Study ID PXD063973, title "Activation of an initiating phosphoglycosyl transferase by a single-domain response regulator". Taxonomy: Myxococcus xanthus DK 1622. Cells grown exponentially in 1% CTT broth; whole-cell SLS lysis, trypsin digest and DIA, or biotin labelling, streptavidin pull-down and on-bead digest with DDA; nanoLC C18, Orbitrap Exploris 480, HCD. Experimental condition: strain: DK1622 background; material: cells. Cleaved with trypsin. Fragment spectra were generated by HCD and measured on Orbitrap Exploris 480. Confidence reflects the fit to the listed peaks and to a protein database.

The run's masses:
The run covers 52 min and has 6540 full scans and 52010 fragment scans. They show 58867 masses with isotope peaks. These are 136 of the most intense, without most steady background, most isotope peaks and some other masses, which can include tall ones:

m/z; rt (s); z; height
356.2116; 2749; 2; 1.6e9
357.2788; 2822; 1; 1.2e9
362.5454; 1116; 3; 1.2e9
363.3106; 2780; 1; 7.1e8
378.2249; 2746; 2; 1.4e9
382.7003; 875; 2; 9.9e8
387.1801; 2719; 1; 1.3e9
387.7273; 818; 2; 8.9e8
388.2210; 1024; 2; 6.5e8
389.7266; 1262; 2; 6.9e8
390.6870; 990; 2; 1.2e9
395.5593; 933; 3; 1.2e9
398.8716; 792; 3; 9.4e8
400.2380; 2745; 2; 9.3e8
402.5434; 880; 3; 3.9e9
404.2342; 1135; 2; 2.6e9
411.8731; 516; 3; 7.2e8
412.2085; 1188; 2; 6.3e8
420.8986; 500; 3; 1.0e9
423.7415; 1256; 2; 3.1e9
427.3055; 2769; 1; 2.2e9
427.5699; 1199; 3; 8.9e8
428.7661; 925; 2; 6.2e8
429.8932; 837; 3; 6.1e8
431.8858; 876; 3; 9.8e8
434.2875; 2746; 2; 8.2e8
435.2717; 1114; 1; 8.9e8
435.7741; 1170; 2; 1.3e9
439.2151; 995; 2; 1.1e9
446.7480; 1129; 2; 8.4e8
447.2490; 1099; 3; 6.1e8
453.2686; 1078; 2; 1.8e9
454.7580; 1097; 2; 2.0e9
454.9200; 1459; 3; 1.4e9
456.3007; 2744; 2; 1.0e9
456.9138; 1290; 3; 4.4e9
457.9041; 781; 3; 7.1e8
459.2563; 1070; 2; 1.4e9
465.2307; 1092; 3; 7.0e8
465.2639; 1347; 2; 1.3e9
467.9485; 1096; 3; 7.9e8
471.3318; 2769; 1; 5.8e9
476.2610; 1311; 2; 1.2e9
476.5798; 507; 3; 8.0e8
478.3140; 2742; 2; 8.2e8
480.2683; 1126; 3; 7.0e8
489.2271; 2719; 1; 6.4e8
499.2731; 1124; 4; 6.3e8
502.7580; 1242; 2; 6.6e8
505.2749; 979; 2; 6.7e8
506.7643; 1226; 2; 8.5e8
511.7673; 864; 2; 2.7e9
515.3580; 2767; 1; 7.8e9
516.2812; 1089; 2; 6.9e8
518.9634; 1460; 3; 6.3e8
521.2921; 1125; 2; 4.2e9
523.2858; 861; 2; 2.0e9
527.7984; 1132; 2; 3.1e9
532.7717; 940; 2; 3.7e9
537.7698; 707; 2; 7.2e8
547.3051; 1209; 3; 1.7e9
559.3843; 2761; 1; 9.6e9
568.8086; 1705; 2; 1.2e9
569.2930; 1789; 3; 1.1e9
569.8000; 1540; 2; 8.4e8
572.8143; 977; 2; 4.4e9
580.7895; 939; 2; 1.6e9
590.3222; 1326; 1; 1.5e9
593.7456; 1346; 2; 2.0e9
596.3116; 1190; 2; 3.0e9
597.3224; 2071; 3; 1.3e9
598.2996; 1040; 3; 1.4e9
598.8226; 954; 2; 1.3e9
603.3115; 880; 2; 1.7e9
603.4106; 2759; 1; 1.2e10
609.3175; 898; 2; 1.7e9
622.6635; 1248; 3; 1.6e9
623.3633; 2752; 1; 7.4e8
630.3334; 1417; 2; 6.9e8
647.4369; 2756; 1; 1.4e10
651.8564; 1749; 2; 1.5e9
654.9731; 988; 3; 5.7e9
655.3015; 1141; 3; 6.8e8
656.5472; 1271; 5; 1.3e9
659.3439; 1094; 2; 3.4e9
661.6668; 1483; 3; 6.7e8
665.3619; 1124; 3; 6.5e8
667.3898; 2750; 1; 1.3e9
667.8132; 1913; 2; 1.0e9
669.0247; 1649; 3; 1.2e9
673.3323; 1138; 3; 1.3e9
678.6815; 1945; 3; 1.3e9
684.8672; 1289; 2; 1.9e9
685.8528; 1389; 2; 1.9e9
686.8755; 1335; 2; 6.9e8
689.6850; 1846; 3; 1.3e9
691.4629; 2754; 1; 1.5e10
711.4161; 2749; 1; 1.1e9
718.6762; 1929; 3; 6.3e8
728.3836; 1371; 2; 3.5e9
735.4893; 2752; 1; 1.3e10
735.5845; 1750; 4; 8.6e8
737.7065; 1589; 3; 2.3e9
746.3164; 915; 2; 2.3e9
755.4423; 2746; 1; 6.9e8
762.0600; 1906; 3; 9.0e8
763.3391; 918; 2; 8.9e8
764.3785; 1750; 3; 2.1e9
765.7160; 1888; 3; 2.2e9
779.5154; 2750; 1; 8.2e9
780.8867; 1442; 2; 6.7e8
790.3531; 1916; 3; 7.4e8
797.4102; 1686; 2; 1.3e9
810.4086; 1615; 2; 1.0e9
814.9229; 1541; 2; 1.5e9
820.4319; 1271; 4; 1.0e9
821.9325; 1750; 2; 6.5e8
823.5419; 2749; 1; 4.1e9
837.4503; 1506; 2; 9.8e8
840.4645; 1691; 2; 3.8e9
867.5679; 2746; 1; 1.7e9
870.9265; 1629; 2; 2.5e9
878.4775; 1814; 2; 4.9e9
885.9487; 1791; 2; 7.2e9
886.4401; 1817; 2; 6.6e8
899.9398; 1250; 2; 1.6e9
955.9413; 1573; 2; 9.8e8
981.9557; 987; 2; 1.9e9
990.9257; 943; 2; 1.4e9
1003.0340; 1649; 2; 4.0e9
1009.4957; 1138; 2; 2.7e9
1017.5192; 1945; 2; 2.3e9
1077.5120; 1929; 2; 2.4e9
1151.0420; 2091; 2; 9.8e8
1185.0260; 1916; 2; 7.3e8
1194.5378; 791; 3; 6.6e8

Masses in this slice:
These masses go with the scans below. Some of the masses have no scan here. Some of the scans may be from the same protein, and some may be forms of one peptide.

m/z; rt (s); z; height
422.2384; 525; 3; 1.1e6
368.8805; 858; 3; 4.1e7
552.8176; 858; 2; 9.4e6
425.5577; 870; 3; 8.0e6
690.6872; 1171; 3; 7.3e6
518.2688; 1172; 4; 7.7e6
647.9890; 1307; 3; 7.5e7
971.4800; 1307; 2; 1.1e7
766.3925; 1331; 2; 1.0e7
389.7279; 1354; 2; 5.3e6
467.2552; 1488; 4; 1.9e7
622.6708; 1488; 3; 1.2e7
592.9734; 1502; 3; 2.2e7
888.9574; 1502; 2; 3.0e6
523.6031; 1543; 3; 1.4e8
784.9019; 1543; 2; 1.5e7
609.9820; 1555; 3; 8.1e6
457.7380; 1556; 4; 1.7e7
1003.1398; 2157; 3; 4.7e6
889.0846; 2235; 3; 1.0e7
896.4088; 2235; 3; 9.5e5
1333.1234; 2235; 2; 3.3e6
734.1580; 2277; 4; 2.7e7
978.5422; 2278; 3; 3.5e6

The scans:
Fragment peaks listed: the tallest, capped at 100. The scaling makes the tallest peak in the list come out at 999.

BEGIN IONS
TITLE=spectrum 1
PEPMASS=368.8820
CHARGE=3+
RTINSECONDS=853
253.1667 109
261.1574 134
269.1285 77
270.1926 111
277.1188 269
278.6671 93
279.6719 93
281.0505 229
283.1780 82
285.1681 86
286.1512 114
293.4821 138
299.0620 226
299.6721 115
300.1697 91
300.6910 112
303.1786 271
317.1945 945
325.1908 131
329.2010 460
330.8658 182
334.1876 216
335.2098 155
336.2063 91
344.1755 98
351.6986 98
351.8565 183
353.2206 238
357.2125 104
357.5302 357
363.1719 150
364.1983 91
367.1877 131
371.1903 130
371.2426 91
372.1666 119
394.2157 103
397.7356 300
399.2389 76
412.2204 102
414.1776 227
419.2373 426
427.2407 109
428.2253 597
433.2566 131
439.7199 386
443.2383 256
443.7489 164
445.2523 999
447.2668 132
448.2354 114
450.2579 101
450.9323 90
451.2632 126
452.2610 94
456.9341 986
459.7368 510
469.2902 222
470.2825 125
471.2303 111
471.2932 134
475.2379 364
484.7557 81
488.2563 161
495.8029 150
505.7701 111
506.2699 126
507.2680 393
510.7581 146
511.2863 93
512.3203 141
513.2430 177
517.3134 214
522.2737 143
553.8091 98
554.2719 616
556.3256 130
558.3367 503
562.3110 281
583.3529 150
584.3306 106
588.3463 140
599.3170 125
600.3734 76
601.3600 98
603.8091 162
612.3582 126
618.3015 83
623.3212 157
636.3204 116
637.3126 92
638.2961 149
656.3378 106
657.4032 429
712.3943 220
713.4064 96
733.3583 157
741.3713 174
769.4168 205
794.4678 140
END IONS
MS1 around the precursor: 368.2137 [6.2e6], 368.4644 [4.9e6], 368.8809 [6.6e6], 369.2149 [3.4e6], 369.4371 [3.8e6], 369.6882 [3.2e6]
Peak identities:
* 279.6719 = y5 2+
* 283.1780 = a3
* 300.1697 = y3-NH3
* 317.1945 = y3
* 329.2010 = y6 2+
* 330.8658 = y9 3+
* 334.1876 = PVH internal
* 336.2063 = VHV internal
* 397.7356 = y7 2+
* 427.2407 = y4-H2O
* 428.2253 = y4-NH3
* 433.2566 = PVHV internal
* 445.2523 = y4
* 447.2668 = y8 2+
* 448.2354 = b4
* 495.8029 = y9 2+
* 558.3367 = y5
* 657.4032 = y6
* 794.4678 = y7
Interpretation: NPVHVLQAAR - 99%
Source protein: Probable transaldolase (tal, Q1CZW4)

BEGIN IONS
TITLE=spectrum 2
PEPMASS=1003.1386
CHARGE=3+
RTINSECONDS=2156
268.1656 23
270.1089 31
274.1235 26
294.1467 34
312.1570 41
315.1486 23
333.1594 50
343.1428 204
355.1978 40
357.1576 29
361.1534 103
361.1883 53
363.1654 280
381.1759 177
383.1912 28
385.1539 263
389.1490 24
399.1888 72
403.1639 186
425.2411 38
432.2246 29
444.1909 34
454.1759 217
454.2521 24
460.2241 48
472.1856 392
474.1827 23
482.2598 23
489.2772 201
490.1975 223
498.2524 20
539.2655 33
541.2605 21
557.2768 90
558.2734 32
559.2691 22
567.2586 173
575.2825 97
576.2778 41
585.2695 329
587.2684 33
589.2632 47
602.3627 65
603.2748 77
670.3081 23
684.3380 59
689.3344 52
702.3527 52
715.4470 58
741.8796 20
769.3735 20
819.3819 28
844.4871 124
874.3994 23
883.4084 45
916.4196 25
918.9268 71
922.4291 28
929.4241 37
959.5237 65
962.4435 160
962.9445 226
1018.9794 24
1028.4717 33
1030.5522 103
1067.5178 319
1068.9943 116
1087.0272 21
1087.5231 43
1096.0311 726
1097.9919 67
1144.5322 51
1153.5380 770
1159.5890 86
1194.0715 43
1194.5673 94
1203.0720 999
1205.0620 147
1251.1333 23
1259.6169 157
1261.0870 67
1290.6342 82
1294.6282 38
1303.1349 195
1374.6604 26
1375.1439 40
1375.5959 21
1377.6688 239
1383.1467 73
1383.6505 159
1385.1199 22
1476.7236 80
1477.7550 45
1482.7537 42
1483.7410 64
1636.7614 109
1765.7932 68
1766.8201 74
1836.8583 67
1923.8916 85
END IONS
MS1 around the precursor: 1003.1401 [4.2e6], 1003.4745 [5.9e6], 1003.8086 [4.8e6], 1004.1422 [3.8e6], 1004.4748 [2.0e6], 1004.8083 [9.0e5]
Peak identities:
* 268.1656 = GPI internal
* 270.1089 = DGP internal
* 274.1235 = IC[+57.0215] internal
* 343.1428 = IC[+57.0215]S-H2O internal
* 355.1978 = GPIS internal
* 361.1534 = IC[+57.0215]S internal
* 361.1883 = y3
* 383.1912 = DGPI internal
* 385.1539 = b3-H2O
* 389.1490 = EC[+57.0215]V internal
* 403.1639 = b3
* 460.2241 = C[+57.0215]SIV internal
* 472.1856 = b4-H2O
* 489.2772 = y4
* 490.1975 = b4
* 498.2524 = PISAE internal
* 575.2825 = a5
* 585.2695 = b5-H2O
* 602.3627 = y5
* 603.2748 = b5
* 684.3380 = b6-H2O
* 689.3344 = y12 2+
* 702.3527 = b6
* 715.4470 = y6
* 844.4871 = y7
* 874.3994 = b8
* 883.4084 = y15 2+
* 918.9268 = y16 2+
* 922.4291 = y25 3+
* 959.5237 = y8
* 962.4435 = y17 2+
* 962.9445 = y17 2+ isotope
* 1018.9794 = y18 2+
* 1030.5522 = y9
* 1067.5178 = y19 2+
* 1087.0272 = y20-H2O 2+
* 1087.5231 = y20-NH3 2+
* 1096.0311 = y20 2+
* 1144.5322 = y21-H2O 2+
* 1153.5380 = y21 2+
* 1159.5890 = y10
* 1194.0715 = y22-H2O 2+
* 1194.5673 = y22-NH3 2+
* 1203.0720 = y22 2+
* 1259.6169 = y23 2+
* 1290.6342 = y11
* 1294.6282 = y24-NH3 2+
* 1303.1349 = y24 2+
* 1377.6688 = y12
* 1383.1467 = y25 2+
* 1383.6505 = y25 2+ isotope
* 1476.7236 = y13
* 1636.7614 = y14
* 1765.7932 = y15
* 1836.8583 = y16
* 1923.8916 = y17
Interpretation: EIC[+57.0215]SIVDGPISAEC[+57.0215]VSMEADELIKEGR - 99%
Source protein: Probable transaldolase (tal, Q1CZW4)

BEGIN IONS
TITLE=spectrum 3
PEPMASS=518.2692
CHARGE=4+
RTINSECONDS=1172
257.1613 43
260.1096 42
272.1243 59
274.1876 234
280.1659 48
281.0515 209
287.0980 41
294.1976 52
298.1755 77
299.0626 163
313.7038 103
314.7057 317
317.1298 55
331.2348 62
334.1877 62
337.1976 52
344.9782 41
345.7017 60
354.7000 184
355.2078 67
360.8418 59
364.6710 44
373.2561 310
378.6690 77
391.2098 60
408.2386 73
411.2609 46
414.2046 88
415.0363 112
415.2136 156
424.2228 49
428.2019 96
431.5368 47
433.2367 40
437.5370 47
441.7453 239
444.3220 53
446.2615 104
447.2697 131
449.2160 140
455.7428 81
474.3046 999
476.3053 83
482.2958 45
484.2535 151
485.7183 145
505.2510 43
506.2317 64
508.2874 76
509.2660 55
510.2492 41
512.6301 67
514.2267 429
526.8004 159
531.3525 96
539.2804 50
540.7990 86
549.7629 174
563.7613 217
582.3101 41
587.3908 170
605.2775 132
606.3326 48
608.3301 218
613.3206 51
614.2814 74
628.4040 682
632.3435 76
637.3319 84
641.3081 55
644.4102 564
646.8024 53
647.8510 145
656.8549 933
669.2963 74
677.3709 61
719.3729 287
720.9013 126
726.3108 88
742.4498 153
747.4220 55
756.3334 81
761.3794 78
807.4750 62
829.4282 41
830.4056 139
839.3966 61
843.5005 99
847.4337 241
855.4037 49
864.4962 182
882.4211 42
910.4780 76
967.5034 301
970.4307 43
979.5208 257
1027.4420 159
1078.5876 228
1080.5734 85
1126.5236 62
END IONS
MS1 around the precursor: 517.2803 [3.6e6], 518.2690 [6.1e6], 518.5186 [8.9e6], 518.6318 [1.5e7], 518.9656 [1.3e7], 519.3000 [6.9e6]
Peak identities:
* 260.1096 = AMG internal
* 272.1243 = VDG internal
* 280.1659 = PSL-H2O internal
* 298.1755 = PSL internal
* 314.7057 = y6 2+
* 317.1298 = GC[+57.0215]V internal
* 331.2348 = y3
* 337.1976 = b3
* 378.6690 = b7 2+
* 391.2098 = b4-NH3
* 408.2386 = b4
* 411.2609 = PSLL internal
* 428.2019 = b8 2+
* 444.3220 = y4
* 482.2958 = PSLLA internal
* 485.7183 = b9 2+
* 514.2267 = b10 2+
* 531.3525 = y5
* 539.2804 = b5
* 563.7613 = b11 2+
* 605.2775 = b12-H2O 2+
* 608.3301 = y12 2+
* 614.2814 = b12 2+
* 628.4040 = y6
* 742.4498 = y7
* 756.3334 = b7
* 843.5005 = y8
* 855.4037 = b8
* 970.4307 = b9
* 1027.4420 = b10
* 1126.5236 = b11
Interpretation: KAHAMGC[+57.0215]VDGVTTNPSLLAK - 99%
Source protein: Probable transaldolase (tal, Q1CZW4)

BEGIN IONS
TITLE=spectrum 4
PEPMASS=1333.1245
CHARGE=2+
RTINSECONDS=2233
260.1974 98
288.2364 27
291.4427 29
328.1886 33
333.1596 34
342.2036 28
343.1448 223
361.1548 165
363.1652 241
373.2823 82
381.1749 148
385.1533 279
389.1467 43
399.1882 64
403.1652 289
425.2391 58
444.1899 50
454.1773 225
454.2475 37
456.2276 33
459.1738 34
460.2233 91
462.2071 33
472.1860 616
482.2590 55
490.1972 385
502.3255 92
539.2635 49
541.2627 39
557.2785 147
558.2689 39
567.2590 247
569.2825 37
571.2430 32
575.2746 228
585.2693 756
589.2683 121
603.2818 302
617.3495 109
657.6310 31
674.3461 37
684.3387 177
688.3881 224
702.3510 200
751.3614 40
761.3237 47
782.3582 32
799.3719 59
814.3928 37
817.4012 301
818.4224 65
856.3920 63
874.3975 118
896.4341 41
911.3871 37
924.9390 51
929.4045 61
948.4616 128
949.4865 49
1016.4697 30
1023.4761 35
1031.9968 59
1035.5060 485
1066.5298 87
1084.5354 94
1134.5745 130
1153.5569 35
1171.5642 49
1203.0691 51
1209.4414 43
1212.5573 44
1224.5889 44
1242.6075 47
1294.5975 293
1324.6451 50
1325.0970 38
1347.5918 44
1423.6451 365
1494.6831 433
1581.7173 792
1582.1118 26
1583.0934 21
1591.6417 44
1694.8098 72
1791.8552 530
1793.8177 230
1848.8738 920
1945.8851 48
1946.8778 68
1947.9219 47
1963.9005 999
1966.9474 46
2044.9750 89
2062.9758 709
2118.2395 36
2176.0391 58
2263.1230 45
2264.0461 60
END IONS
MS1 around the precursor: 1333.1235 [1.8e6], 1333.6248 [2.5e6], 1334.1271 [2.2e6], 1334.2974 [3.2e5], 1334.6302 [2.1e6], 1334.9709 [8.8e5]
Compared with scan 2, the neutral mass is about 342.16 Da lighter. Recurring here: that scan's b3, b4, b5, b6 and b8. Moved by the same mass: that scan's y5 to 260.1974 (y2 here), y6 to 373.2823 (y3 here), y7 to 502.3255 (y4 here), y8 to 617.3495 (y5 here), y9 to 688.3881 (y6 here).
Peak identities:
* 260.1974 = y2
* 328.1886 = IVD internal
* 343.1448 = IC[+57.0215]S-H2O internal
* 361.1548 = IC[+57.0215]S internal
* 373.2823 = y3
* 385.1533 = b3-H2O
* 389.1467 = EC[+57.0215]V internal
* 403.1652 = b3
* 460.2233 = C[+57.0215]SIV internal
* 472.1860 = b4-H2O
* 490.1972 = b4
* 502.3255 = y4
* 585.2693 = b5-H2O
* 603.2818 = b5
* 617.3495 = y5
* 684.3387 = b6-H2O
* 688.3881 = y6
* 702.3510 = b6
* 782.3582 = y14-H2O 2+
* 799.3719 = b7-H2O
* 856.3920 = b8-H2O
* 874.3975 = b8
* 896.4341 = y16 2+
* 924.9390 = y17 2+
* 1023.4761 = y19-NH3 2+
* 1031.9968 = y19 2+
* 1035.5060 = y9
* 1066.5298 = b10-H2O
* 1084.5354 = b10
* 1134.5745 = y10
* 1153.5569 = b11-H2O
* 1171.5642 = b11
* 1203.0691 = y22-H2O 2+
* 1224.5889 = b12-H2O
* 1242.6075 = b12
* 1294.5975 = y11
* 1423.6451 = y12
* 1494.6831 = y13
* 1581.7173 = y14
* 1694.8098 = y15
* 1791.8552 = y16
* 1848.8738 = y17
* 1945.8851 = y18-H2O
* 1946.8778 = y18-NH3
* 1963.9005 = y18
* 2044.9750 = y19-H2O
* 2062.9758 = y19
* 2176.0391 = y20
Interpretation: EIC[+57.0215]SIVDGPISAEC[+57.0215]VSMEADELIK - 99%
Source protein: Probable transaldolase (tal, Q1CZW4)

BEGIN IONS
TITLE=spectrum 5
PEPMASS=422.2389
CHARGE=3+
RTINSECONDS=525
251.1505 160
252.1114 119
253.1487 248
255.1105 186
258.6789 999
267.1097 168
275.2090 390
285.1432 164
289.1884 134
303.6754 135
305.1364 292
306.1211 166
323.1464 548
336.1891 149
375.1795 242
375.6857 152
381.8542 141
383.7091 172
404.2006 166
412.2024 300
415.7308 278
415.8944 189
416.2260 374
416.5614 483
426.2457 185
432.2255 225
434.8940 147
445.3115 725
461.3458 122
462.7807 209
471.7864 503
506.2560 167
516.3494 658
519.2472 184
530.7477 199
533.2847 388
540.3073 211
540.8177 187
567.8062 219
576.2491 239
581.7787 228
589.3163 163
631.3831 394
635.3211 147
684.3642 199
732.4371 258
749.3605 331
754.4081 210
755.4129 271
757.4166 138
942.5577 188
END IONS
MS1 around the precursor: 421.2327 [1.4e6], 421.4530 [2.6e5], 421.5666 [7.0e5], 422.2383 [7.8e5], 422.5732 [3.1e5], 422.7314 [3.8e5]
Peak identities:
* 252.1114 = NH internal
* 258.6789 = y5 2+
* 275.2090 = y2
* 305.1364 = b3-H2O
* 306.1211 = b3-NH3
* 323.1464 = b3
* 375.1795 = b7 2+
* 416.5614 = prec-NH3 3+
* 445.3115 = y4
* 462.7807 = y9-H2O 2+
* 471.7864 = y9 2+
* 516.3494 = y5
* 533.2847 = b5
* 540.3073 = y10 2+
* 631.3831 = y6
* 732.4371 = y7
* 749.3605 = b7
* 942.5577 = y9
Interpretation: ANHPLTDAGIKK - 99%
Source protein: Probable transaldolase (tal, Q1CZW4)

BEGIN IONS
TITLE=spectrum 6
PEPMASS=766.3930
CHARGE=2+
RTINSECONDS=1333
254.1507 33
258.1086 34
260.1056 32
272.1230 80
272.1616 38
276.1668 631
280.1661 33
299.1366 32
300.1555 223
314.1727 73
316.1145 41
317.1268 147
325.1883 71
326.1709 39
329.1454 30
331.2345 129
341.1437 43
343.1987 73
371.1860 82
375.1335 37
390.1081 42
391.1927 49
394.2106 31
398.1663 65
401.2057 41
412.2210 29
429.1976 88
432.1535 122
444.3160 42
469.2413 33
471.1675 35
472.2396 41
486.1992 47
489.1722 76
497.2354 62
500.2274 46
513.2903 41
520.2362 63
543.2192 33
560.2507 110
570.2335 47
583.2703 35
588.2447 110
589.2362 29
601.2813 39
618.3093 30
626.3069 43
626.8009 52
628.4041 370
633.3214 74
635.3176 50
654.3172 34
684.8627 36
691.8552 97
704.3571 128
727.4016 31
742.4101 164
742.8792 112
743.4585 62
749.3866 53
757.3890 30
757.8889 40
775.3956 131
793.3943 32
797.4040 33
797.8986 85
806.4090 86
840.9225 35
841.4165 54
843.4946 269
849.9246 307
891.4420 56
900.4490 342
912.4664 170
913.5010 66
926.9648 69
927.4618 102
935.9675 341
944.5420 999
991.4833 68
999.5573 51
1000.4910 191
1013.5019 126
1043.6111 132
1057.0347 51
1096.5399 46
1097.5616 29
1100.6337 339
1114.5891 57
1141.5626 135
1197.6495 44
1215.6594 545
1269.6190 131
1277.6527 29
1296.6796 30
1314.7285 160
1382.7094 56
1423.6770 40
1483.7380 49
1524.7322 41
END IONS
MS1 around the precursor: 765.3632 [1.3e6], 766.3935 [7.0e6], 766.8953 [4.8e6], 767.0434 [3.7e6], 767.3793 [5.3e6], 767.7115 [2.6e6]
Relative to scan 3, the neutral mass is about 538.28 Da lighter. The peaks in common include scan 3's y3, y4, y6 and y8. Shifted by that mass: scan 3's b8 to 317.1268 (b3 here), b9 to 432.1535 (b4 here), b10 to 489.1722 (b5 here), b11 to 588.2447 (b6 here).
Peak identities:
* 272.1230 = VDG internal
* 299.1366 = NPS internal
* 317.1268 = b3
* 331.2345 = y3
* 375.1335 = C[+57.0215]VD internal
* 412.2210 = NPSL internal
* 432.1535 = b4
* 444.3160 = y4
* 471.1675 = b5-H2O
* 489.1722 = b5
* 560.2507 = a6
* 570.2335 = b6-H2O
* 588.2447 = b6
* 628.4041 = y6
* 757.3890 = prec-H2O 2+
* 757.8889 = prec-H2O 2+ isotope
* 843.4946 = y8
* 944.5420 = y9
* 1043.6111 = y10
* 1100.6337 = y11
* 1197.6495 = y12-H2O
* 1215.6594 = y12
* 1314.7285 = y13
Interpretation: GC[+57.0215]VDGVTTNPSLLAK - 99%
Source protein: Probable transaldolase (tal, Q1CZW4)

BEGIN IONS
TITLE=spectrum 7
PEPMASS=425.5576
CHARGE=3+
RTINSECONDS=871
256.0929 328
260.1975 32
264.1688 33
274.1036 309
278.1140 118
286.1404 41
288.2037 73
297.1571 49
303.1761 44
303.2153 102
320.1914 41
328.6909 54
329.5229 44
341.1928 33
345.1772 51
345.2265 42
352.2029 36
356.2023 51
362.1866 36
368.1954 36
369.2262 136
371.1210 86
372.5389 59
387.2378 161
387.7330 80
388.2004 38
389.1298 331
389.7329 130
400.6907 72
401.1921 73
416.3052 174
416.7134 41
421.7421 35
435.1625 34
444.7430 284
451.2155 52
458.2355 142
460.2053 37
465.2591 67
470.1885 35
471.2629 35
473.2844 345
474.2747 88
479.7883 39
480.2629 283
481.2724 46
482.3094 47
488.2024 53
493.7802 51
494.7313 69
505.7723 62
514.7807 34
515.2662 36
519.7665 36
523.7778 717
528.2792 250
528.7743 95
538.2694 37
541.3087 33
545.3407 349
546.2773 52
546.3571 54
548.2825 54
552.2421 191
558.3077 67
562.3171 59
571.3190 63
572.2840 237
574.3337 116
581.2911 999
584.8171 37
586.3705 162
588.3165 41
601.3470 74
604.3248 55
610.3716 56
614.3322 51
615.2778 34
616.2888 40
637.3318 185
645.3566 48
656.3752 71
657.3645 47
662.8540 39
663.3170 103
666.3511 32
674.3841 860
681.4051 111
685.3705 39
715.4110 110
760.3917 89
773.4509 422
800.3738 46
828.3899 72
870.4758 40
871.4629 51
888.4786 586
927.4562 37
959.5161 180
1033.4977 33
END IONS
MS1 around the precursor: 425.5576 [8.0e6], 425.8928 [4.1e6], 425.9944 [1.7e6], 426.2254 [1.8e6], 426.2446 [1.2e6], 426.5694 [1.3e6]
Peak identities:
* 256.0929 = DSA-H2O internal
* 264.1688 = y4-H2O 2+
* 274.1036 = DSA internal
* 286.1404 = ADV internal
* 303.2153 = y2
* 328.6909 = y5-H2O 2+
* 389.1298 = DSAD internal
* 444.7430 = y7 2+
* 480.2629 = y8 2+
* 515.2662 = y9-NH3 2+
* 523.7778 = y9 2+
* 528.2792 = EEIR internal
* 545.3407 = y4
* 572.2840 = y10-H2O 2+
* 581.2911 = y10 2+
* 656.3752 = y5-H2O
* 674.3841 = y5
* 773.4509 = y6
* 870.4758 = y7-H2O
* 888.4786 = y7
* 959.5161 = y8
Interpretation: IDSADVEEIRK - 99%
Source protein: Probable transaldolase (tal, Q1CZW4)

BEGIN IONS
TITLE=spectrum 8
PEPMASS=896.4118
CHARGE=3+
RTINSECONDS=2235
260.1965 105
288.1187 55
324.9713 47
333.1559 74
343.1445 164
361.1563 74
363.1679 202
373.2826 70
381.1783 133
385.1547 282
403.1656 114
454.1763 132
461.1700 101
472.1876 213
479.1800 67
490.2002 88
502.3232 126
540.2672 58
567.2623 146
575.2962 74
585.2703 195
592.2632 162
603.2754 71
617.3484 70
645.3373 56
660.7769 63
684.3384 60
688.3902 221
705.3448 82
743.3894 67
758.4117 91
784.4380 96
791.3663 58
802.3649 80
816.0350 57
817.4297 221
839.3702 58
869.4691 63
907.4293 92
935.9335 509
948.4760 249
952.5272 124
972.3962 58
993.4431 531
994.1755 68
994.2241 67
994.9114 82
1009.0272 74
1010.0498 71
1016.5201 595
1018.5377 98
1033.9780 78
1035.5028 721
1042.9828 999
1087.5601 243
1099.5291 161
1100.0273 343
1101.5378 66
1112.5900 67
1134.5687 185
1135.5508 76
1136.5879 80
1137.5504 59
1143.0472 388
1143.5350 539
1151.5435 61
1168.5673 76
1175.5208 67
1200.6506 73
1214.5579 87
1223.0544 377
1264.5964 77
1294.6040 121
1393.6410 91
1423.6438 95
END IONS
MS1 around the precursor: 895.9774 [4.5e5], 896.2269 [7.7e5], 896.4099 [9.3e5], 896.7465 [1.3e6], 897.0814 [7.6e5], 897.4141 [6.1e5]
Compared with scan 4, the neutral mass is about 21.98 Da heavier. The peaks in common include scan 4's y3, y4, y5, y6, y9, y10, y11 and y12. Shifted by that mass, divided by the ion's charge: that scan's b12 to 1264.5964, y19 2+ to 1042.9828.
Peak identities:
* 260.1965 = y2
* 288.1187 = SAE internal
* 343.1445 = IC[+57.0215]S-H2O internal
* 361.1563 = IC[+57.0215]S internal
* 373.2826 = y3
* 385.1547 = b3-H2O
* 403.1656 = b3
* 472.1876 = b4-H2O
* 490.2002 = b4
* 502.3232 = y4
* 585.2703 = b5-H2O
* 603.2754 = b5
* 617.3484 = y5
* 684.3384 = b6-H2O
* 688.3902 = y6
* 791.3663 = y14 2+
* 817.4297 = y7
* 839.3702 = b7
* 948.4760 = y8
* 993.4431 = b9
* 1033.9780 = y19-H2O 2+
* 1035.5028 = y9
* 1042.9828 = y19 2+
* 1099.5291 = y20 2+
* 1100.0273 = y20 2+ isotope
* 1134.5687 = y10
* 1143.0472 = y21 2+
* 1175.5208 = b11-H2O
* 1214.5579 = y22-NH3 2+
* 1223.0544 = y22 2+
* 1264.5964 = b12
* 1294.6040 = y11
* 1393.6410 = b13
* 1423.6438 = y12
Interpretation: EIC[+57.0215]SIVDGPISAEC[+57.0215]VSMEADELIK with a sodium ion in place of a proton (+21.982 Da); the site is not settled - 90%
Source protein: Probable transaldolase (tal, Q1CZW4)

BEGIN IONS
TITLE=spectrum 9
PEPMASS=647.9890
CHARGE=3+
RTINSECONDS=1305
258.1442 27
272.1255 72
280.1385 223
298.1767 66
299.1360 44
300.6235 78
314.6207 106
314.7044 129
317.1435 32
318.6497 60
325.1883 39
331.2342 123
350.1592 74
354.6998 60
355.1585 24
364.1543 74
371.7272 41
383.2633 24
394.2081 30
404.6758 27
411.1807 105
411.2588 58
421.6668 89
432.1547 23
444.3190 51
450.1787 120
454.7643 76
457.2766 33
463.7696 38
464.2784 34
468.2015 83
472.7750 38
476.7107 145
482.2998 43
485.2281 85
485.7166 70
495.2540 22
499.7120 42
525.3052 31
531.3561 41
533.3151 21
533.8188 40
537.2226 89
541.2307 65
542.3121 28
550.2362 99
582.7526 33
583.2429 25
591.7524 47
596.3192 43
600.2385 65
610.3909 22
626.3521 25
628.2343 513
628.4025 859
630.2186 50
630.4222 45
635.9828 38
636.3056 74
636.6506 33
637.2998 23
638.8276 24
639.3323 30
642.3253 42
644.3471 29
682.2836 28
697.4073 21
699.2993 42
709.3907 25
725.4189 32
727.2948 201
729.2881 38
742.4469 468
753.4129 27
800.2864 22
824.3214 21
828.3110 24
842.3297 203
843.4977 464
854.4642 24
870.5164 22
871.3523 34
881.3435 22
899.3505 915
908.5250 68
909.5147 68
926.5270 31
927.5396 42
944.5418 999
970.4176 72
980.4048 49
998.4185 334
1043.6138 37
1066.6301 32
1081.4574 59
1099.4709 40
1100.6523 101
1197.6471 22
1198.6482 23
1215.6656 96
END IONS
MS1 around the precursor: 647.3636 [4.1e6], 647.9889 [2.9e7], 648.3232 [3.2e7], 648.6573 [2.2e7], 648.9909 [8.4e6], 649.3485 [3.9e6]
Against scan 3, this peptide measures about 128.10 Da lighter. Shared peaks include that scan's y3, y4, y5, y6, y6 2+, y7 and y8. Moved by the same mass, divided by the ion's charge: scan 3's b4 to 280.1385 (b3 here), b5 to 411.1807 (b4 here), b7 to 628.2343 (b6 here), b7 2+ to 314.6207 (b6 2+ here), b8 to 727.2948 (b7 here).
Peak identities:
* 258.1442 = GVT internal
* 272.1255 = VDG internal
* 280.1385 = b3
* 298.1767 = PSL internal
* 299.1360 = NPS internal
* 314.6207 = b6 2+
* 314.7044 = y6 2+
* 317.1435 = TTN internal
* 331.2342 = y3
* 364.1543 = b7 2+
* 371.7272 = y7 2+
* 411.1807 = b4
* 411.2588 = PSLL internal
* 421.6668 = b8 2+
* 432.1547 = GC[+57.0215]VD internal
* 444.3190 = y4
* 450.1787 = b9 2+
* 463.7696 = y9-H2O 2+
* 468.2015 = b5
* 472.7750 = y9 2+
* 482.2998 = PSLLA internal
* 499.7120 = b10 2+
* 531.3561 = y5
* 541.2307 = b11-H2O 2+
* 542.3121 = y11-NH3 2+
* 550.2362 = b11 2+
* 591.7524 = b12-H2O 2+
* 600.2385 = a6
* 610.3909 = y6-H2O
* 628.2343 = b6
* 628.4025 = y6
* 725.4189 = y7-NH3
* 727.2948 = b7
* 742.4469 = y7
* 824.3214 = b8-H2O
* 842.3297 = b8
* 843.4977 = y8
* 871.3523 = a9
* 881.3435 = b9-H2O
* 899.3505 = b9
* 926.5270 = y9-H2O
* 944.5418 = y9
* 970.4176 = a10
* 980.4048 = b10-H2O
* 998.4185 = b10
* 1043.6138 = y10
* 1081.4574 = b11-H2O
* 1099.4709 = b11
* 1197.6471 = y12-H2O
* 1198.6482 = y12-H2O isotope
* 1215.6656 = y12
Interpretation: AHAMGC[+57.0215]VDGVTTNPSLLAK - 99%
Source protein: Probable transaldolase (tal, Q1CZW4)

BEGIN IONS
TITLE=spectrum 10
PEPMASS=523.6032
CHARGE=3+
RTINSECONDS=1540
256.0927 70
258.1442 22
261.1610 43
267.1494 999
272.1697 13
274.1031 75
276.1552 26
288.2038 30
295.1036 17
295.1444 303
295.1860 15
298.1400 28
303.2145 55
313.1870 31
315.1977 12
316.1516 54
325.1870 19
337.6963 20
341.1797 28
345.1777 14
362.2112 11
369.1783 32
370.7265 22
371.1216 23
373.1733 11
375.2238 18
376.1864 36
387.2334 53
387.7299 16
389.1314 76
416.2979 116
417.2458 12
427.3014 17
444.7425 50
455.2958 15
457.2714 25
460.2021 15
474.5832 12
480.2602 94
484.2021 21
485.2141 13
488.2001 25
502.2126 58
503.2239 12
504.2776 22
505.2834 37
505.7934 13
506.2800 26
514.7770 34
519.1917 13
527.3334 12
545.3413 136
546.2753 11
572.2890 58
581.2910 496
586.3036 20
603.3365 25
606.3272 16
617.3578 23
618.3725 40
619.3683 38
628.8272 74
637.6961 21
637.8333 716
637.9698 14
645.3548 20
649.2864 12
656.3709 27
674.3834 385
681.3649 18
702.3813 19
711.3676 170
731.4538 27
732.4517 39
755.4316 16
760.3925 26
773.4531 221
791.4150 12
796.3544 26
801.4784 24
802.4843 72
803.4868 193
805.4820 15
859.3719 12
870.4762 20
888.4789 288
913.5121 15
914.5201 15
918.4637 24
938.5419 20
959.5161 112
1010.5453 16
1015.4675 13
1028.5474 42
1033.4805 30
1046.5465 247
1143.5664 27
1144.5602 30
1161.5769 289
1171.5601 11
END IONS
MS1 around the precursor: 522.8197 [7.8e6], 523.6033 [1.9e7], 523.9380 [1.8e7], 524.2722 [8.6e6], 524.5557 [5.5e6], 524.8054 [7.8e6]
Against scan 7, the neutral mass is about 294.14 Da heavier. The peaks in common include that scan's y4, y5, y6, y7, y7 2+, y8, y8 2+ and y10 2+.
Peak identities:
* 256.0927 = DSA-H2O internal
* 261.1610 = FI internal
* 267.1494 = a2
* 274.1031 = DSA internal
* 295.1444 = b2
* 298.1400 = IDS-H2O internal
* 303.2145 = y2
* 316.1516 = IDS internal
* 337.6963 = y5 2+
* 373.1733 = SADV internal
* 376.1864 = FID internal
* 387.2334 = y6 2+
* 389.1314 = DSAD internal
* 416.2979 = y3
* 444.7425 = y7 2+
* 474.5832 = y12 3+
* 480.2602 = y8 2+
* 514.7770 = y9-H2O 2+
* 527.3334 = y4-H2O
* 545.3413 = y4
* 572.2890 = y10-H2O 2+
* 581.2910 = y10 2+
* 628.8272 = y11-H2O 2+
* 637.8333 = y11 2+
* 656.3709 = y5-H2O
* 674.3834 = y5
* 711.3676 = y12 2+
* 773.4531 = y6
* 796.3544 = b7
* 870.4762 = y7-H2O
* 888.4789 = y7
* 959.5161 = y8
* 1046.5465 = y9
* 1143.5664 = y10-H2O
* 1144.5602 = y10-H2O isotope
* 1161.5769 = y10
Interpretation: FFIDSADVEEIRK - 99%
Source protein: Probable transaldolase (tal, Q1CZW4)

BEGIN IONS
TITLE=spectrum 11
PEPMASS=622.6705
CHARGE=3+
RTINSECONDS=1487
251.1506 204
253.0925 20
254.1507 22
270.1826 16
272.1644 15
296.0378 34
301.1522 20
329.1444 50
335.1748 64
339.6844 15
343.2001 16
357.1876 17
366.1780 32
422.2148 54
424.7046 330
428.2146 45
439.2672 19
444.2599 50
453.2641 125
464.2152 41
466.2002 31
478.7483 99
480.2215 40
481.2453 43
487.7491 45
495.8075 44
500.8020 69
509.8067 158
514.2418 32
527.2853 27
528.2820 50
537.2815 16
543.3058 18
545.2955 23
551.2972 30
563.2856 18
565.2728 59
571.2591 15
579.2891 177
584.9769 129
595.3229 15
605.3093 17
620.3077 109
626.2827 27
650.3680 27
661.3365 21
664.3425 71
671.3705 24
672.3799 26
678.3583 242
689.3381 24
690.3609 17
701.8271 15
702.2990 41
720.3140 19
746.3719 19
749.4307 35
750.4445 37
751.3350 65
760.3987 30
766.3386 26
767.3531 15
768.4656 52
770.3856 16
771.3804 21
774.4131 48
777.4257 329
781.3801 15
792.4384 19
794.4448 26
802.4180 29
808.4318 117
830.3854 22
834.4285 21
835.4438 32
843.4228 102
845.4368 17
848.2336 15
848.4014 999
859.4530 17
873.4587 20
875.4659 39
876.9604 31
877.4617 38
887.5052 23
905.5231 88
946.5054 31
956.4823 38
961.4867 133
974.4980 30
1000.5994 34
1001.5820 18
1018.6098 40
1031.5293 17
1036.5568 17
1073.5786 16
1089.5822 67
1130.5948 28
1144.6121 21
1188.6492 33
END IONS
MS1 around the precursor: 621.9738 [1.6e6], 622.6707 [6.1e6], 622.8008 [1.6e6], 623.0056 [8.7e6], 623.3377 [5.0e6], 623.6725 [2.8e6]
Peak identities:
* 251.1506 = b2
* 253.0925 = HD internal
* 329.1444 = DNV internal
* 335.1748 = y3
* 339.6844 = b6 2+
* 366.1780 = b3
* 424.7046 = y8 2+
* 428.2146 = DNVV internal
* 444.2599 = b8-H2O 2+
* 453.2641 = b8 2+
* 464.2152 = y4
* 480.2215 = b4
* 481.2453 = y9 2+
* 500.8020 = b9-H2O 2+
* 509.8067 = b9 2+
* 545.2955 = y10 2+
* 551.2972 = a5
* 563.2856 = y5
* 571.2591 = PMGVEG internal
* 579.2891 = b5
* 584.9769 = y16 3+
* 620.3077 = y6
* 661.3365 = b6-NH3
* 678.3583 = b6
* 749.4307 = a7
* 760.3987 = b7-NH3
* 777.4257 = b7
* 808.4318 = y15 2+
* 830.3854 = y8-H2O
* 848.4014 = y8
* 876.9604 = y16 2+
* 877.4617 = y16 2+ isotope
* 887.5052 = b8-H2O
* 905.5231 = b8
* 961.4867 = y9
* 1000.5994 = b9-H2O
* 1001.5820 = b9-NH3
* 1018.6098 = b9
* 1089.5822 = y10
* 1188.6492 = y11
Interpretation: IHDNVVVKIPMGVEGMK - 99%
Source protein: Probable transaldolase (tal, Q1CZW4)

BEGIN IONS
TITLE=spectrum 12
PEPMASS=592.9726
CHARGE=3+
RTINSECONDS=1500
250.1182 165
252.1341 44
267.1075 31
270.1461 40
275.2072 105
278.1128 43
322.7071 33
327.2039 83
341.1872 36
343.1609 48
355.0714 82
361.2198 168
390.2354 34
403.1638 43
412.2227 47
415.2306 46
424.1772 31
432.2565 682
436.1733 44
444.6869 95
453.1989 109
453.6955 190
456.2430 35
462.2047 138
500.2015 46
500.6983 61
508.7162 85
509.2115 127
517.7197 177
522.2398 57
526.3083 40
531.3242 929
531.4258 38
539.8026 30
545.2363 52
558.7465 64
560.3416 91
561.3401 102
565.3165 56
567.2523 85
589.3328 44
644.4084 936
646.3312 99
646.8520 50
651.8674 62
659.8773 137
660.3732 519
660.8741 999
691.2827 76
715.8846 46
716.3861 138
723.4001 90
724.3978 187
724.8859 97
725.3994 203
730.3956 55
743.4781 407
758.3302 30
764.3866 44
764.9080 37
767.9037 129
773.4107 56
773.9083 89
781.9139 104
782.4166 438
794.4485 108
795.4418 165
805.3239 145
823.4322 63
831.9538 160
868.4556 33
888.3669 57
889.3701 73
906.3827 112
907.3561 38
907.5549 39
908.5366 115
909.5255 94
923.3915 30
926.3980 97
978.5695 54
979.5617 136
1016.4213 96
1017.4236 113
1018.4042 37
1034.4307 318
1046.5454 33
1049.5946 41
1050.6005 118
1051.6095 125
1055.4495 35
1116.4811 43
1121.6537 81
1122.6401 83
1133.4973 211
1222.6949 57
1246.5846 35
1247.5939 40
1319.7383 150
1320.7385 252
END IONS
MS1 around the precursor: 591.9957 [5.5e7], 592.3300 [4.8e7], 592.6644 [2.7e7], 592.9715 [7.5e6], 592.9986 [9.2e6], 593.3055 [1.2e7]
Peak identities:
* 250.1182 = a2
* 267.1075 = EH internal
* 278.1128 = b2
* 322.7071 = y6 2+
* 361.2198 = y3
* 403.1638 = b6 2+
* 415.2306 = y4-NH3
* 432.2565 = y4
* 444.6869 = b7-H2O 2+
* 453.6955 = b7 2+
* 508.7162 = b8-H2O 2+
* 509.2115 = b8-NH3 2+
* 517.7197 = b8 2+
* 531.3242 = y5
* 558.7465 = b9-NH3 2+
* 567.2523 = b9 2+
* 644.4084 = y6
* 691.2827 = b5
* 743.4781 = y7
* 805.3239 = b6
* 888.3669 = b7-H2O
* 906.3827 = b7
* 1016.4213 = b8-H2O
* 1017.4236 = b8-H2O isotope
* 1034.4307 = b8
* 1116.4811 = b9-NH3
* 1133.4973 = b9
* 1246.5846 = b10
* 1247.5939 = b10 isotope
Interpretation: NYEHFNTQVLVASVR - 99%
Source protein: Probable transaldolase (tal, Q1CZW4)
Further peaks fit a co-eluting peptide: IVNEPTAAALAYGLDKK, 3+, precursor 592.00. Ions: y2 275.2072, b3 327.2039, y3 390.2354, b4 456.2430, y5 560.3416, y6 723.4001, y10 1049.5946

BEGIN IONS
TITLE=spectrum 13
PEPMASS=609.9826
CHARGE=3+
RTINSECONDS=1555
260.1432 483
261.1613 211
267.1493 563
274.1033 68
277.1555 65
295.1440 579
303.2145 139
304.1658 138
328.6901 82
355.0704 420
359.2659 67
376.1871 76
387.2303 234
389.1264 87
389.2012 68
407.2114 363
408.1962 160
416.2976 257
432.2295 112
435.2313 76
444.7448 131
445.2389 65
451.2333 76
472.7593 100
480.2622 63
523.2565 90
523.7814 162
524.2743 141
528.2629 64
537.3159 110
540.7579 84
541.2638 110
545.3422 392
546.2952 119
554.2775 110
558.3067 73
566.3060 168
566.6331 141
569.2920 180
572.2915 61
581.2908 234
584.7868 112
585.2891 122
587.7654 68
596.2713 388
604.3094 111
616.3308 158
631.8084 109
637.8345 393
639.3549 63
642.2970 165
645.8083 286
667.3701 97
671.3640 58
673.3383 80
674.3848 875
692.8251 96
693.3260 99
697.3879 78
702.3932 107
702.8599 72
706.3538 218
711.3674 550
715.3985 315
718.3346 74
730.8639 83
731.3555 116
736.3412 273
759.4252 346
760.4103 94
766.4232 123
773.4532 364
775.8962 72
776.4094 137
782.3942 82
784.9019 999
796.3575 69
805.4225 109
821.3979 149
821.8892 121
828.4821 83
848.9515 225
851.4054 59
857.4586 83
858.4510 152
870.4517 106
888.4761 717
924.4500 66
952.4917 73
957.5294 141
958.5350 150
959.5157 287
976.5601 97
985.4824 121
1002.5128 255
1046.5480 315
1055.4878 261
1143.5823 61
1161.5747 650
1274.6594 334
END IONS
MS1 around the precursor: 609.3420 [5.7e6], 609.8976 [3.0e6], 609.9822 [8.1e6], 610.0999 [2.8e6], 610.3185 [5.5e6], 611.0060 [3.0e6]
Relative to scan 10, the neutral mass is about 259.14 Da heavier. Shared peaks include that scan's y7 2+, y8, y8 2+, y9, y10, y10 2+, y11 2+ and y12 2+. Shifted by that mass: scan 10's b2 to 554.2775 (b4 here), b7 to 1055.4878 (b9 here).
Peak identities:
* 260.1432 = b2
* 261.1613 = FI internal
* 267.1493 = FF-CO internal
* 274.1033 = DSA internal
* 295.1440 = FF internal
* 303.2145 = y2
* 328.6901 = y5-H2O 2+
* 376.1871 = FID internal
* 387.2303 = y6 2+
* 389.2012 = b3-H2O
* 407.2114 = b3
* 416.2976 = y3
* 444.7448 = y7 2+
* 480.2622 = y8 2+
* 523.2565 = FFID internal
* 523.7814 = y9 2+
* 545.3422 = y4
* 554.2775 = b4
* 566.3060 = y14 3+
* 572.2915 = y10-H2O 2+
* 581.2908 = y10 2+
* 604.3094 = prec-NH3 3+
* 637.8345 = y11 2+
* 642.2970 = b11 2+
* 667.3701 = b5
* 674.3848 = y5
* 702.8599 = y12-NH3 2+
* 711.3674 = y12 2+
* 773.4532 = y6
* 775.8962 = y13-H2O 2+
* 782.3942 = b6
* 784.9019 = y13 2+
* 848.9515 = y14 2+
* 851.4054 = b7-H2O
* 888.4761 = y7
* 959.5157 = y8
* 1046.5480 = y9
* 1055.4878 = b9
* 1161.5747 = y10
* 1274.6594 = y11
Interpretation: MKFFIDSADVEEIRK - 99%
Source protein: Probable transaldolase (tal, Q1CZW4)
Further peaks fit a co-eluting peptide: VKSVSDVLNEGDEVLVK, 3+, precursor 610.67. Ions: y3 359.2659, b6 616.3308, b7 715.3985, y7 759.4252, b8 828.4821, y9 1002.5128

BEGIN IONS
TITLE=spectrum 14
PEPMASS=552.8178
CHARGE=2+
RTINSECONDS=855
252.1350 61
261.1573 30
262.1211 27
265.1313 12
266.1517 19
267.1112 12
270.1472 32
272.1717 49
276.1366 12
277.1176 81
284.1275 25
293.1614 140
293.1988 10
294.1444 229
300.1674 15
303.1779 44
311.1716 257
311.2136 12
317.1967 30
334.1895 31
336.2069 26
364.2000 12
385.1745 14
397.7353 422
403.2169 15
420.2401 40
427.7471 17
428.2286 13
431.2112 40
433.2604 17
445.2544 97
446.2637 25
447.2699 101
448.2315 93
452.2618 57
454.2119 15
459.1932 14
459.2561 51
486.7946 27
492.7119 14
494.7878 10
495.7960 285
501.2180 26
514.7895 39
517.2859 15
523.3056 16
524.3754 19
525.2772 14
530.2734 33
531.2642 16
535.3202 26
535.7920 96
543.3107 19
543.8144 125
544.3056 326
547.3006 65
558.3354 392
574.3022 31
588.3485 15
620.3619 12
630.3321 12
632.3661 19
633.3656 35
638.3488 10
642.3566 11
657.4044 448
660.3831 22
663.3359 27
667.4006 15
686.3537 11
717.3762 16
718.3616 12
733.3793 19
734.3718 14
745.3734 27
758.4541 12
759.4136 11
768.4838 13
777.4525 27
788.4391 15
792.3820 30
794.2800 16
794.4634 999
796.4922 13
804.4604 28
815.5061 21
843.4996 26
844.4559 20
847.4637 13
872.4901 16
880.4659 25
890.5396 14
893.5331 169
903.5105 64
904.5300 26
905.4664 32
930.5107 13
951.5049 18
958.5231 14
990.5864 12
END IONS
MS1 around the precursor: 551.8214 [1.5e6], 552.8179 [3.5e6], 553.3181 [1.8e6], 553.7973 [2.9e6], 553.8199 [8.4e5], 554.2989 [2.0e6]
The same neutral mass as scan 1, at another charge and at about the same time. The peaks in common include scan 1's y3, y4, y5, y6, y7, y7 2+, y8 2+ and y9 2+.
Peak identities:
* 293.1614 = b3-H2O
* 294.1444 = b3-NH3
* 300.1674 = y3-NH3
* 311.1716 = b3
* 317.1967 = y3
* 334.1895 = PVH internal
* 397.7353 = y7 2+
* 428.2286 = y4-NH3
* 445.2544 = y4
* 447.2699 = y8 2+
* 448.2315 = b4
* 495.7960 = y9 2+
* 530.2734 = b5-NH3
* 543.8144 = prec-H2O 2+
* 544.3056 = prec-NH3 2+
* 547.3006 = b5
* 558.3354 = y5
* 657.4044 = y6
* 660.3831 = b6
* 788.4391 = b7
* 794.4634 = y7
* 893.5331 = y8
* 930.5107 = b9
* 990.5864 = y9
Interpretation: NPVHVLQAAR - 99%
Source protein: Probable transaldolase (tal, Q1CZW4)

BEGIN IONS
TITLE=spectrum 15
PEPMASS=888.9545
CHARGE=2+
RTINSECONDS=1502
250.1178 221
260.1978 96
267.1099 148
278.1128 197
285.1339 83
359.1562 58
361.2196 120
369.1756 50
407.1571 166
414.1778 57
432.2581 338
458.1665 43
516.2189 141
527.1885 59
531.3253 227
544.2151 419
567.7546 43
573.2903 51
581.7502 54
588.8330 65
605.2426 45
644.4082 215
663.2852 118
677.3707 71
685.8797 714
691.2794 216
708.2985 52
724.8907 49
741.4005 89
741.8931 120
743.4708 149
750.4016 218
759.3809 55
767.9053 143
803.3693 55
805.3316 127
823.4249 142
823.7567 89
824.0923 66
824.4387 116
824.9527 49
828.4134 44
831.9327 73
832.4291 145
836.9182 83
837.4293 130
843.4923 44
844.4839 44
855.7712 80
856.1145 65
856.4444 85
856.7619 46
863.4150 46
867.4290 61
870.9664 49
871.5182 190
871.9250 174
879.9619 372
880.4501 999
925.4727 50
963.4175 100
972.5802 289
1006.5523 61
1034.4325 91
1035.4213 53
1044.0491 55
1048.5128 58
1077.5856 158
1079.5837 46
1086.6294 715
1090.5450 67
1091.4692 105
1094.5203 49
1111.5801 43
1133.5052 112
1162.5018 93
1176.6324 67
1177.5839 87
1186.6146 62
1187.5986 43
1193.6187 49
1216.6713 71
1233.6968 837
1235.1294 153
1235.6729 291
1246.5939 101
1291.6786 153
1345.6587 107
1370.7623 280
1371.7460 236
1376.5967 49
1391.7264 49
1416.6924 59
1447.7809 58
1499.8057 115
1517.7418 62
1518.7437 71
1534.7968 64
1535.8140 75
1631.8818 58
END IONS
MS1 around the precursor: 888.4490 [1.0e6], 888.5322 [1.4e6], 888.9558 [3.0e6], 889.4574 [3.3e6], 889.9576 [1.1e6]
Same neutral mass as scan 12, at another charge and at about the same time. Recurring here: that scan's b8, b9, b10, y3, y4, y5, y6 and y7.
Peak identities:
* 250.1178 = a2
* 267.1099 = EH internal
* 278.1128 = b2
* 285.1339 = HF internal
* 361.2196 = y3
* 407.1571 = b3
* 414.1778 = EHF internal
* 432.2581 = y4
* 516.2189 = a4
* 527.1885 = b4-NH3
* 531.3253 = y5
* 544.2151 = b4
* 644.4082 = y6
* 663.2852 = a5
* 677.3707 = y12-NH3 2+
* 685.8797 = y12 2+
* 691.2794 = b5
* 741.4005 = y13-H2O 2+
* 741.8931 = y13-NH3 2+
* 743.4708 = y7
* 750.4016 = y13 2+
* 805.3316 = b6
* 823.4249 = y14-NH3 2+
* 831.9327 = y14 2+
* 832.4291 = y14 2+ isotope
* 879.9619 = prec-H2O 2+
* 880.4501 = prec-NH3 2+
* 972.5802 = y9
* 1034.4325 = b8
* 1086.6294 = y10
* 1133.5052 = b9
* 1216.6713 = y11-NH3
* 1233.6968 = y11
* 1246.5939 = b10
* 1345.6587 = b11
* 1370.7623 = y12
* 1416.6924 = b12
* 1499.8057 = y13
Interpretation: NYEHFNTQVLVASVR - 99%
Source protein: Probable transaldolase (tal, Q1CZW4)

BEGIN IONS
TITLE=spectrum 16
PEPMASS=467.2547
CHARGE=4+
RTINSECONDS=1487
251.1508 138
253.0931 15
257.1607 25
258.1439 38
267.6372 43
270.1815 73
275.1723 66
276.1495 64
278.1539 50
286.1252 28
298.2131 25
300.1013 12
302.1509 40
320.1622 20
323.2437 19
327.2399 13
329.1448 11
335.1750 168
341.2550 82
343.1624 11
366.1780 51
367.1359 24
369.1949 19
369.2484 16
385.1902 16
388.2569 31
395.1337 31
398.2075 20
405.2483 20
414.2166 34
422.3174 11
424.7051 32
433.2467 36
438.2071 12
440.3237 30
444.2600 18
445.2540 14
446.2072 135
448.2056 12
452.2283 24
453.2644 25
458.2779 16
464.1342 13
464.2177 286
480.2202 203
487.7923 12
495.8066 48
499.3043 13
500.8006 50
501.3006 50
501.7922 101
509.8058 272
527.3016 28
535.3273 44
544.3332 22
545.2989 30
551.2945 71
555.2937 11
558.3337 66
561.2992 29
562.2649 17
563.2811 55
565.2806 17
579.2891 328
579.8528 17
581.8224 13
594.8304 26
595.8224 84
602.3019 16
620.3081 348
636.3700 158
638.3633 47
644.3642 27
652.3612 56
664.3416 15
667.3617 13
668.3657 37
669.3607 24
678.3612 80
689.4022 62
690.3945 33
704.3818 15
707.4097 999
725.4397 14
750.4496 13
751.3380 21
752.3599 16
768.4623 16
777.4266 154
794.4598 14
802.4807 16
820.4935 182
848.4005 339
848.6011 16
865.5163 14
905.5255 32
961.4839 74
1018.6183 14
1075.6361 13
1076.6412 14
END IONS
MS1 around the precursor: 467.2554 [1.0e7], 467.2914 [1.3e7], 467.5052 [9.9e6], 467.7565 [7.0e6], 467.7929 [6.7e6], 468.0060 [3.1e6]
Same neutral mass as scan 11, in a different charge state and at about the same time. Shared peaks include that scan's y3, y4, y5, y6, y8, y8 2+, y9 and y10 2+.
Peak identities:
* 251.1508 = b2
* 253.0931 = HD internal
* 278.1539 = y2
* 327.2399 = VVK internal
* 329.1448 = DNV internal
* 335.1750 = y3
* 341.2550 = VKI internal
* 343.1624 = GVEG internal
* 366.1780 = b3
* 367.1359 = HDN internal
* 385.1902 = PMGV internal
* 424.7051 = y8 2+
* 440.3237 = VVKI internal
* 444.2600 = b8-H2O 2+
* 446.2072 = y4-H2O
* 452.2283 = a4
* 453.2644 = b8 2+
* 464.2177 = y4
* 480.2202 = b4
* 500.8006 = b9-H2O 2+
* 501.3006 = b9-H2O 2+ isotope
* 509.8058 = b9 2+
* 545.2989 = y10 2+
* 551.2945 = a5
* 558.3337 = b10 2+
* 562.2649 = b5-NH3
* 563.2811 = y5
* 579.2891 = b5
* 594.8304 = y11 2+
* 602.3019 = y6-H2O
* 620.3081 = y6
* 644.3642 = y12 2+
* 652.3612 = b12 2+
* 678.3612 = b6
* 777.4266 = b7
* 848.4005 = y8
* 905.5255 = b8
* 961.4839 = y9
Interpretation: IHDNVVVKIPMGVEGMK - 99%
Source protein: Probable transaldolase (tal, Q1CZW4)
Further peaks fit a co-eluting peptide: LLATFIQK, 2+, precursor 467.29. Ions: y2 275.1723, b3 298.2131, y3 388.2569, y4 535.3273, y5 636.3700, y6 707.4097, y7 820.4935

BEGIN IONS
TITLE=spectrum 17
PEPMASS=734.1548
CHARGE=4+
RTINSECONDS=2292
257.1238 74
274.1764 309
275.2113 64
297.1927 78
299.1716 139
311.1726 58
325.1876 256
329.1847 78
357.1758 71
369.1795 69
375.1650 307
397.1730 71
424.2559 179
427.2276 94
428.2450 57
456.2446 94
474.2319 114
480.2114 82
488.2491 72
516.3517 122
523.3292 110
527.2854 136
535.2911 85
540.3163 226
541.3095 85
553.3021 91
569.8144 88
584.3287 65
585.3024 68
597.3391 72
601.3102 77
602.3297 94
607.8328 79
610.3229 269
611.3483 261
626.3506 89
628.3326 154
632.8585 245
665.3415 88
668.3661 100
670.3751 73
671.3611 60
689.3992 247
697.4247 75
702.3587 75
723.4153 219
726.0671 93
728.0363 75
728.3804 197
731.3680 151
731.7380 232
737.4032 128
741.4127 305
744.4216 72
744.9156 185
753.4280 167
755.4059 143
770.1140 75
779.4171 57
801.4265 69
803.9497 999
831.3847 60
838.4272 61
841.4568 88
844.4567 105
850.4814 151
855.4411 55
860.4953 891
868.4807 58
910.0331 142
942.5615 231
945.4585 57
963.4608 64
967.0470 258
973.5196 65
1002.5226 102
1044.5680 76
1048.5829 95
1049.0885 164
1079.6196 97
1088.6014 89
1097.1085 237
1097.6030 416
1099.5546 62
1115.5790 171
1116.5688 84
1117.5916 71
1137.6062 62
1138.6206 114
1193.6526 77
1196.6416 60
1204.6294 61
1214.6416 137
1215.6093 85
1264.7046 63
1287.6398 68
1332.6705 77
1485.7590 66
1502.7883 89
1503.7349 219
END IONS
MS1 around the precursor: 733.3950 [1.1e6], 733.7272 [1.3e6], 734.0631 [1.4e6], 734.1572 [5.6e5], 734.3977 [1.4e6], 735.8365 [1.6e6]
Compared with scan 5, this peptide measures about 1668.90 Da heavier. Recurring here: scan 5's y2, y5, y9 and y10 2+.
Peak identities:
* 275.2113 = y2
* 299.1716 = LAN internal
* 329.1847 = a4
* 357.1758 = b4
* 375.1650 = PYN internal
* 456.2446 = b5
* 488.2491 = LPYN internal
* 516.3517 = y5
* 527.2854 = b6
* 540.3163 = y10 2+
* 597.3391 = y11 2+
* 610.3229 = b7-H2O
* 628.3326 = b7
* 632.8585 = y12 2+
* 689.3992 = y13 2+
* 723.4153 = b8-H2O
* 731.7380 = y20 3+
* 741.4127 = b8
* 744.4216 = y14-H2O 2+
* 744.9156 = y14-NH3 2+
* 753.4280 = y14 2+
* 803.9497 = y15 2+
* 860.4953 = y16 2+
* 910.0331 = y17 2+
* 942.5615 = y9
* 967.0470 = y18 2+
* 1048.5829 = y19 2+
* 1049.0885 = y19 2+ isotope
* 1079.6196 = y10
* 1088.6014 = y20-NH3 2+
* 1097.1085 = y20 2+
* 1097.6030 = y20 2+ isotope
* 1115.5790 = b11
* 1193.6526 = y11
* 1196.6416 = b12-H2O
* 1214.6416 = b12
* 1264.7046 = y12
Interpretation: LGADVATLPYNVITQLANHPLTDAGIKK - 99%
Source protein: Probable transaldolase (tal, Q1CZW4)

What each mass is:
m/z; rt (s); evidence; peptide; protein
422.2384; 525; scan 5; ANHPLTDAGIKK; tal
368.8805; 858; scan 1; NPVHVLQAAR; tal
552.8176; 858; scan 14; NPVHVLQAAR; tal
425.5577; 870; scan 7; IDSADVEEIRK; tal
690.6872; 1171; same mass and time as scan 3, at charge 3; KAHAMGC[+57.0215]VDGVTTNPSLLAK; tal
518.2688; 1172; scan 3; KAHAMGC[+57.0215]VDGVTTNPSLLAK; tal
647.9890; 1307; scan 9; AHAMGC[+57.0215]VDGVTTNPSLLAK; tal
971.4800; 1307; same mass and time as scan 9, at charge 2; AHAMGC[+57.0215]VDGVTTNPSLLAK; tal
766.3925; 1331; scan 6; GC[+57.0215]VDGVTTNPSLLAK; tal
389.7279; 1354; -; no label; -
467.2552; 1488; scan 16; IHDNVVVKIPMGVEGMK; tal
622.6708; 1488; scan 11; IHDNVVVKIPMGVEGMK; tal
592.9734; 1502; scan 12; NYEHFNTQVLVASVR; tal
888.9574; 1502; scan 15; NYEHFNTQVLVASVR; tal
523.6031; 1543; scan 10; FFIDSADVEEIRK; tal
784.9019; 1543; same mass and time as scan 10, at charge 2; FFIDSADVEEIRK; tal
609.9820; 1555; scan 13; MKFFIDSADVEEIRK; tal
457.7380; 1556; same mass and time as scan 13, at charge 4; MKFFIDSADVEEIRK; tal
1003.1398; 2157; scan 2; EIC[+57.0215]SIVDGPISAEC[+57.0215]VSMEADELIKEGR; tal
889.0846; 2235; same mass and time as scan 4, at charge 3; EIC[+57.0215]SIVDGPISAEC[+57.0215]VSMEADELIK; tal
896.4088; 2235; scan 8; EIC[+57.0215]SIVDGPISAEC[+57.0215]VSMEADELIK plus a sodium ion in place of a proton (+21.982 Da), site not determined; tal
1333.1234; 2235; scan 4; EIC[+57.0215]SIVDGPISAEC[+57.0215]VSMEADELIK; tal
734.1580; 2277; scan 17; LGADVATLPYNVITQLANHPLTDAGIKK; tal
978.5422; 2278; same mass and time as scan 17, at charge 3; LGADVATLPYNVITQLANHPLTDAGIKK; tal

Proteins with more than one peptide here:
- Scans 1, 2, 3, 4, 5, 6, 7, 8, 9, 10, 11, 12, 13, 14, 15, 16 and 17: 13 peptides of Probable transaldolase (tal, Q1CZW4). These scans cover residues 1-34, 45-71, 76-92 and 153-205 of its 223 residues.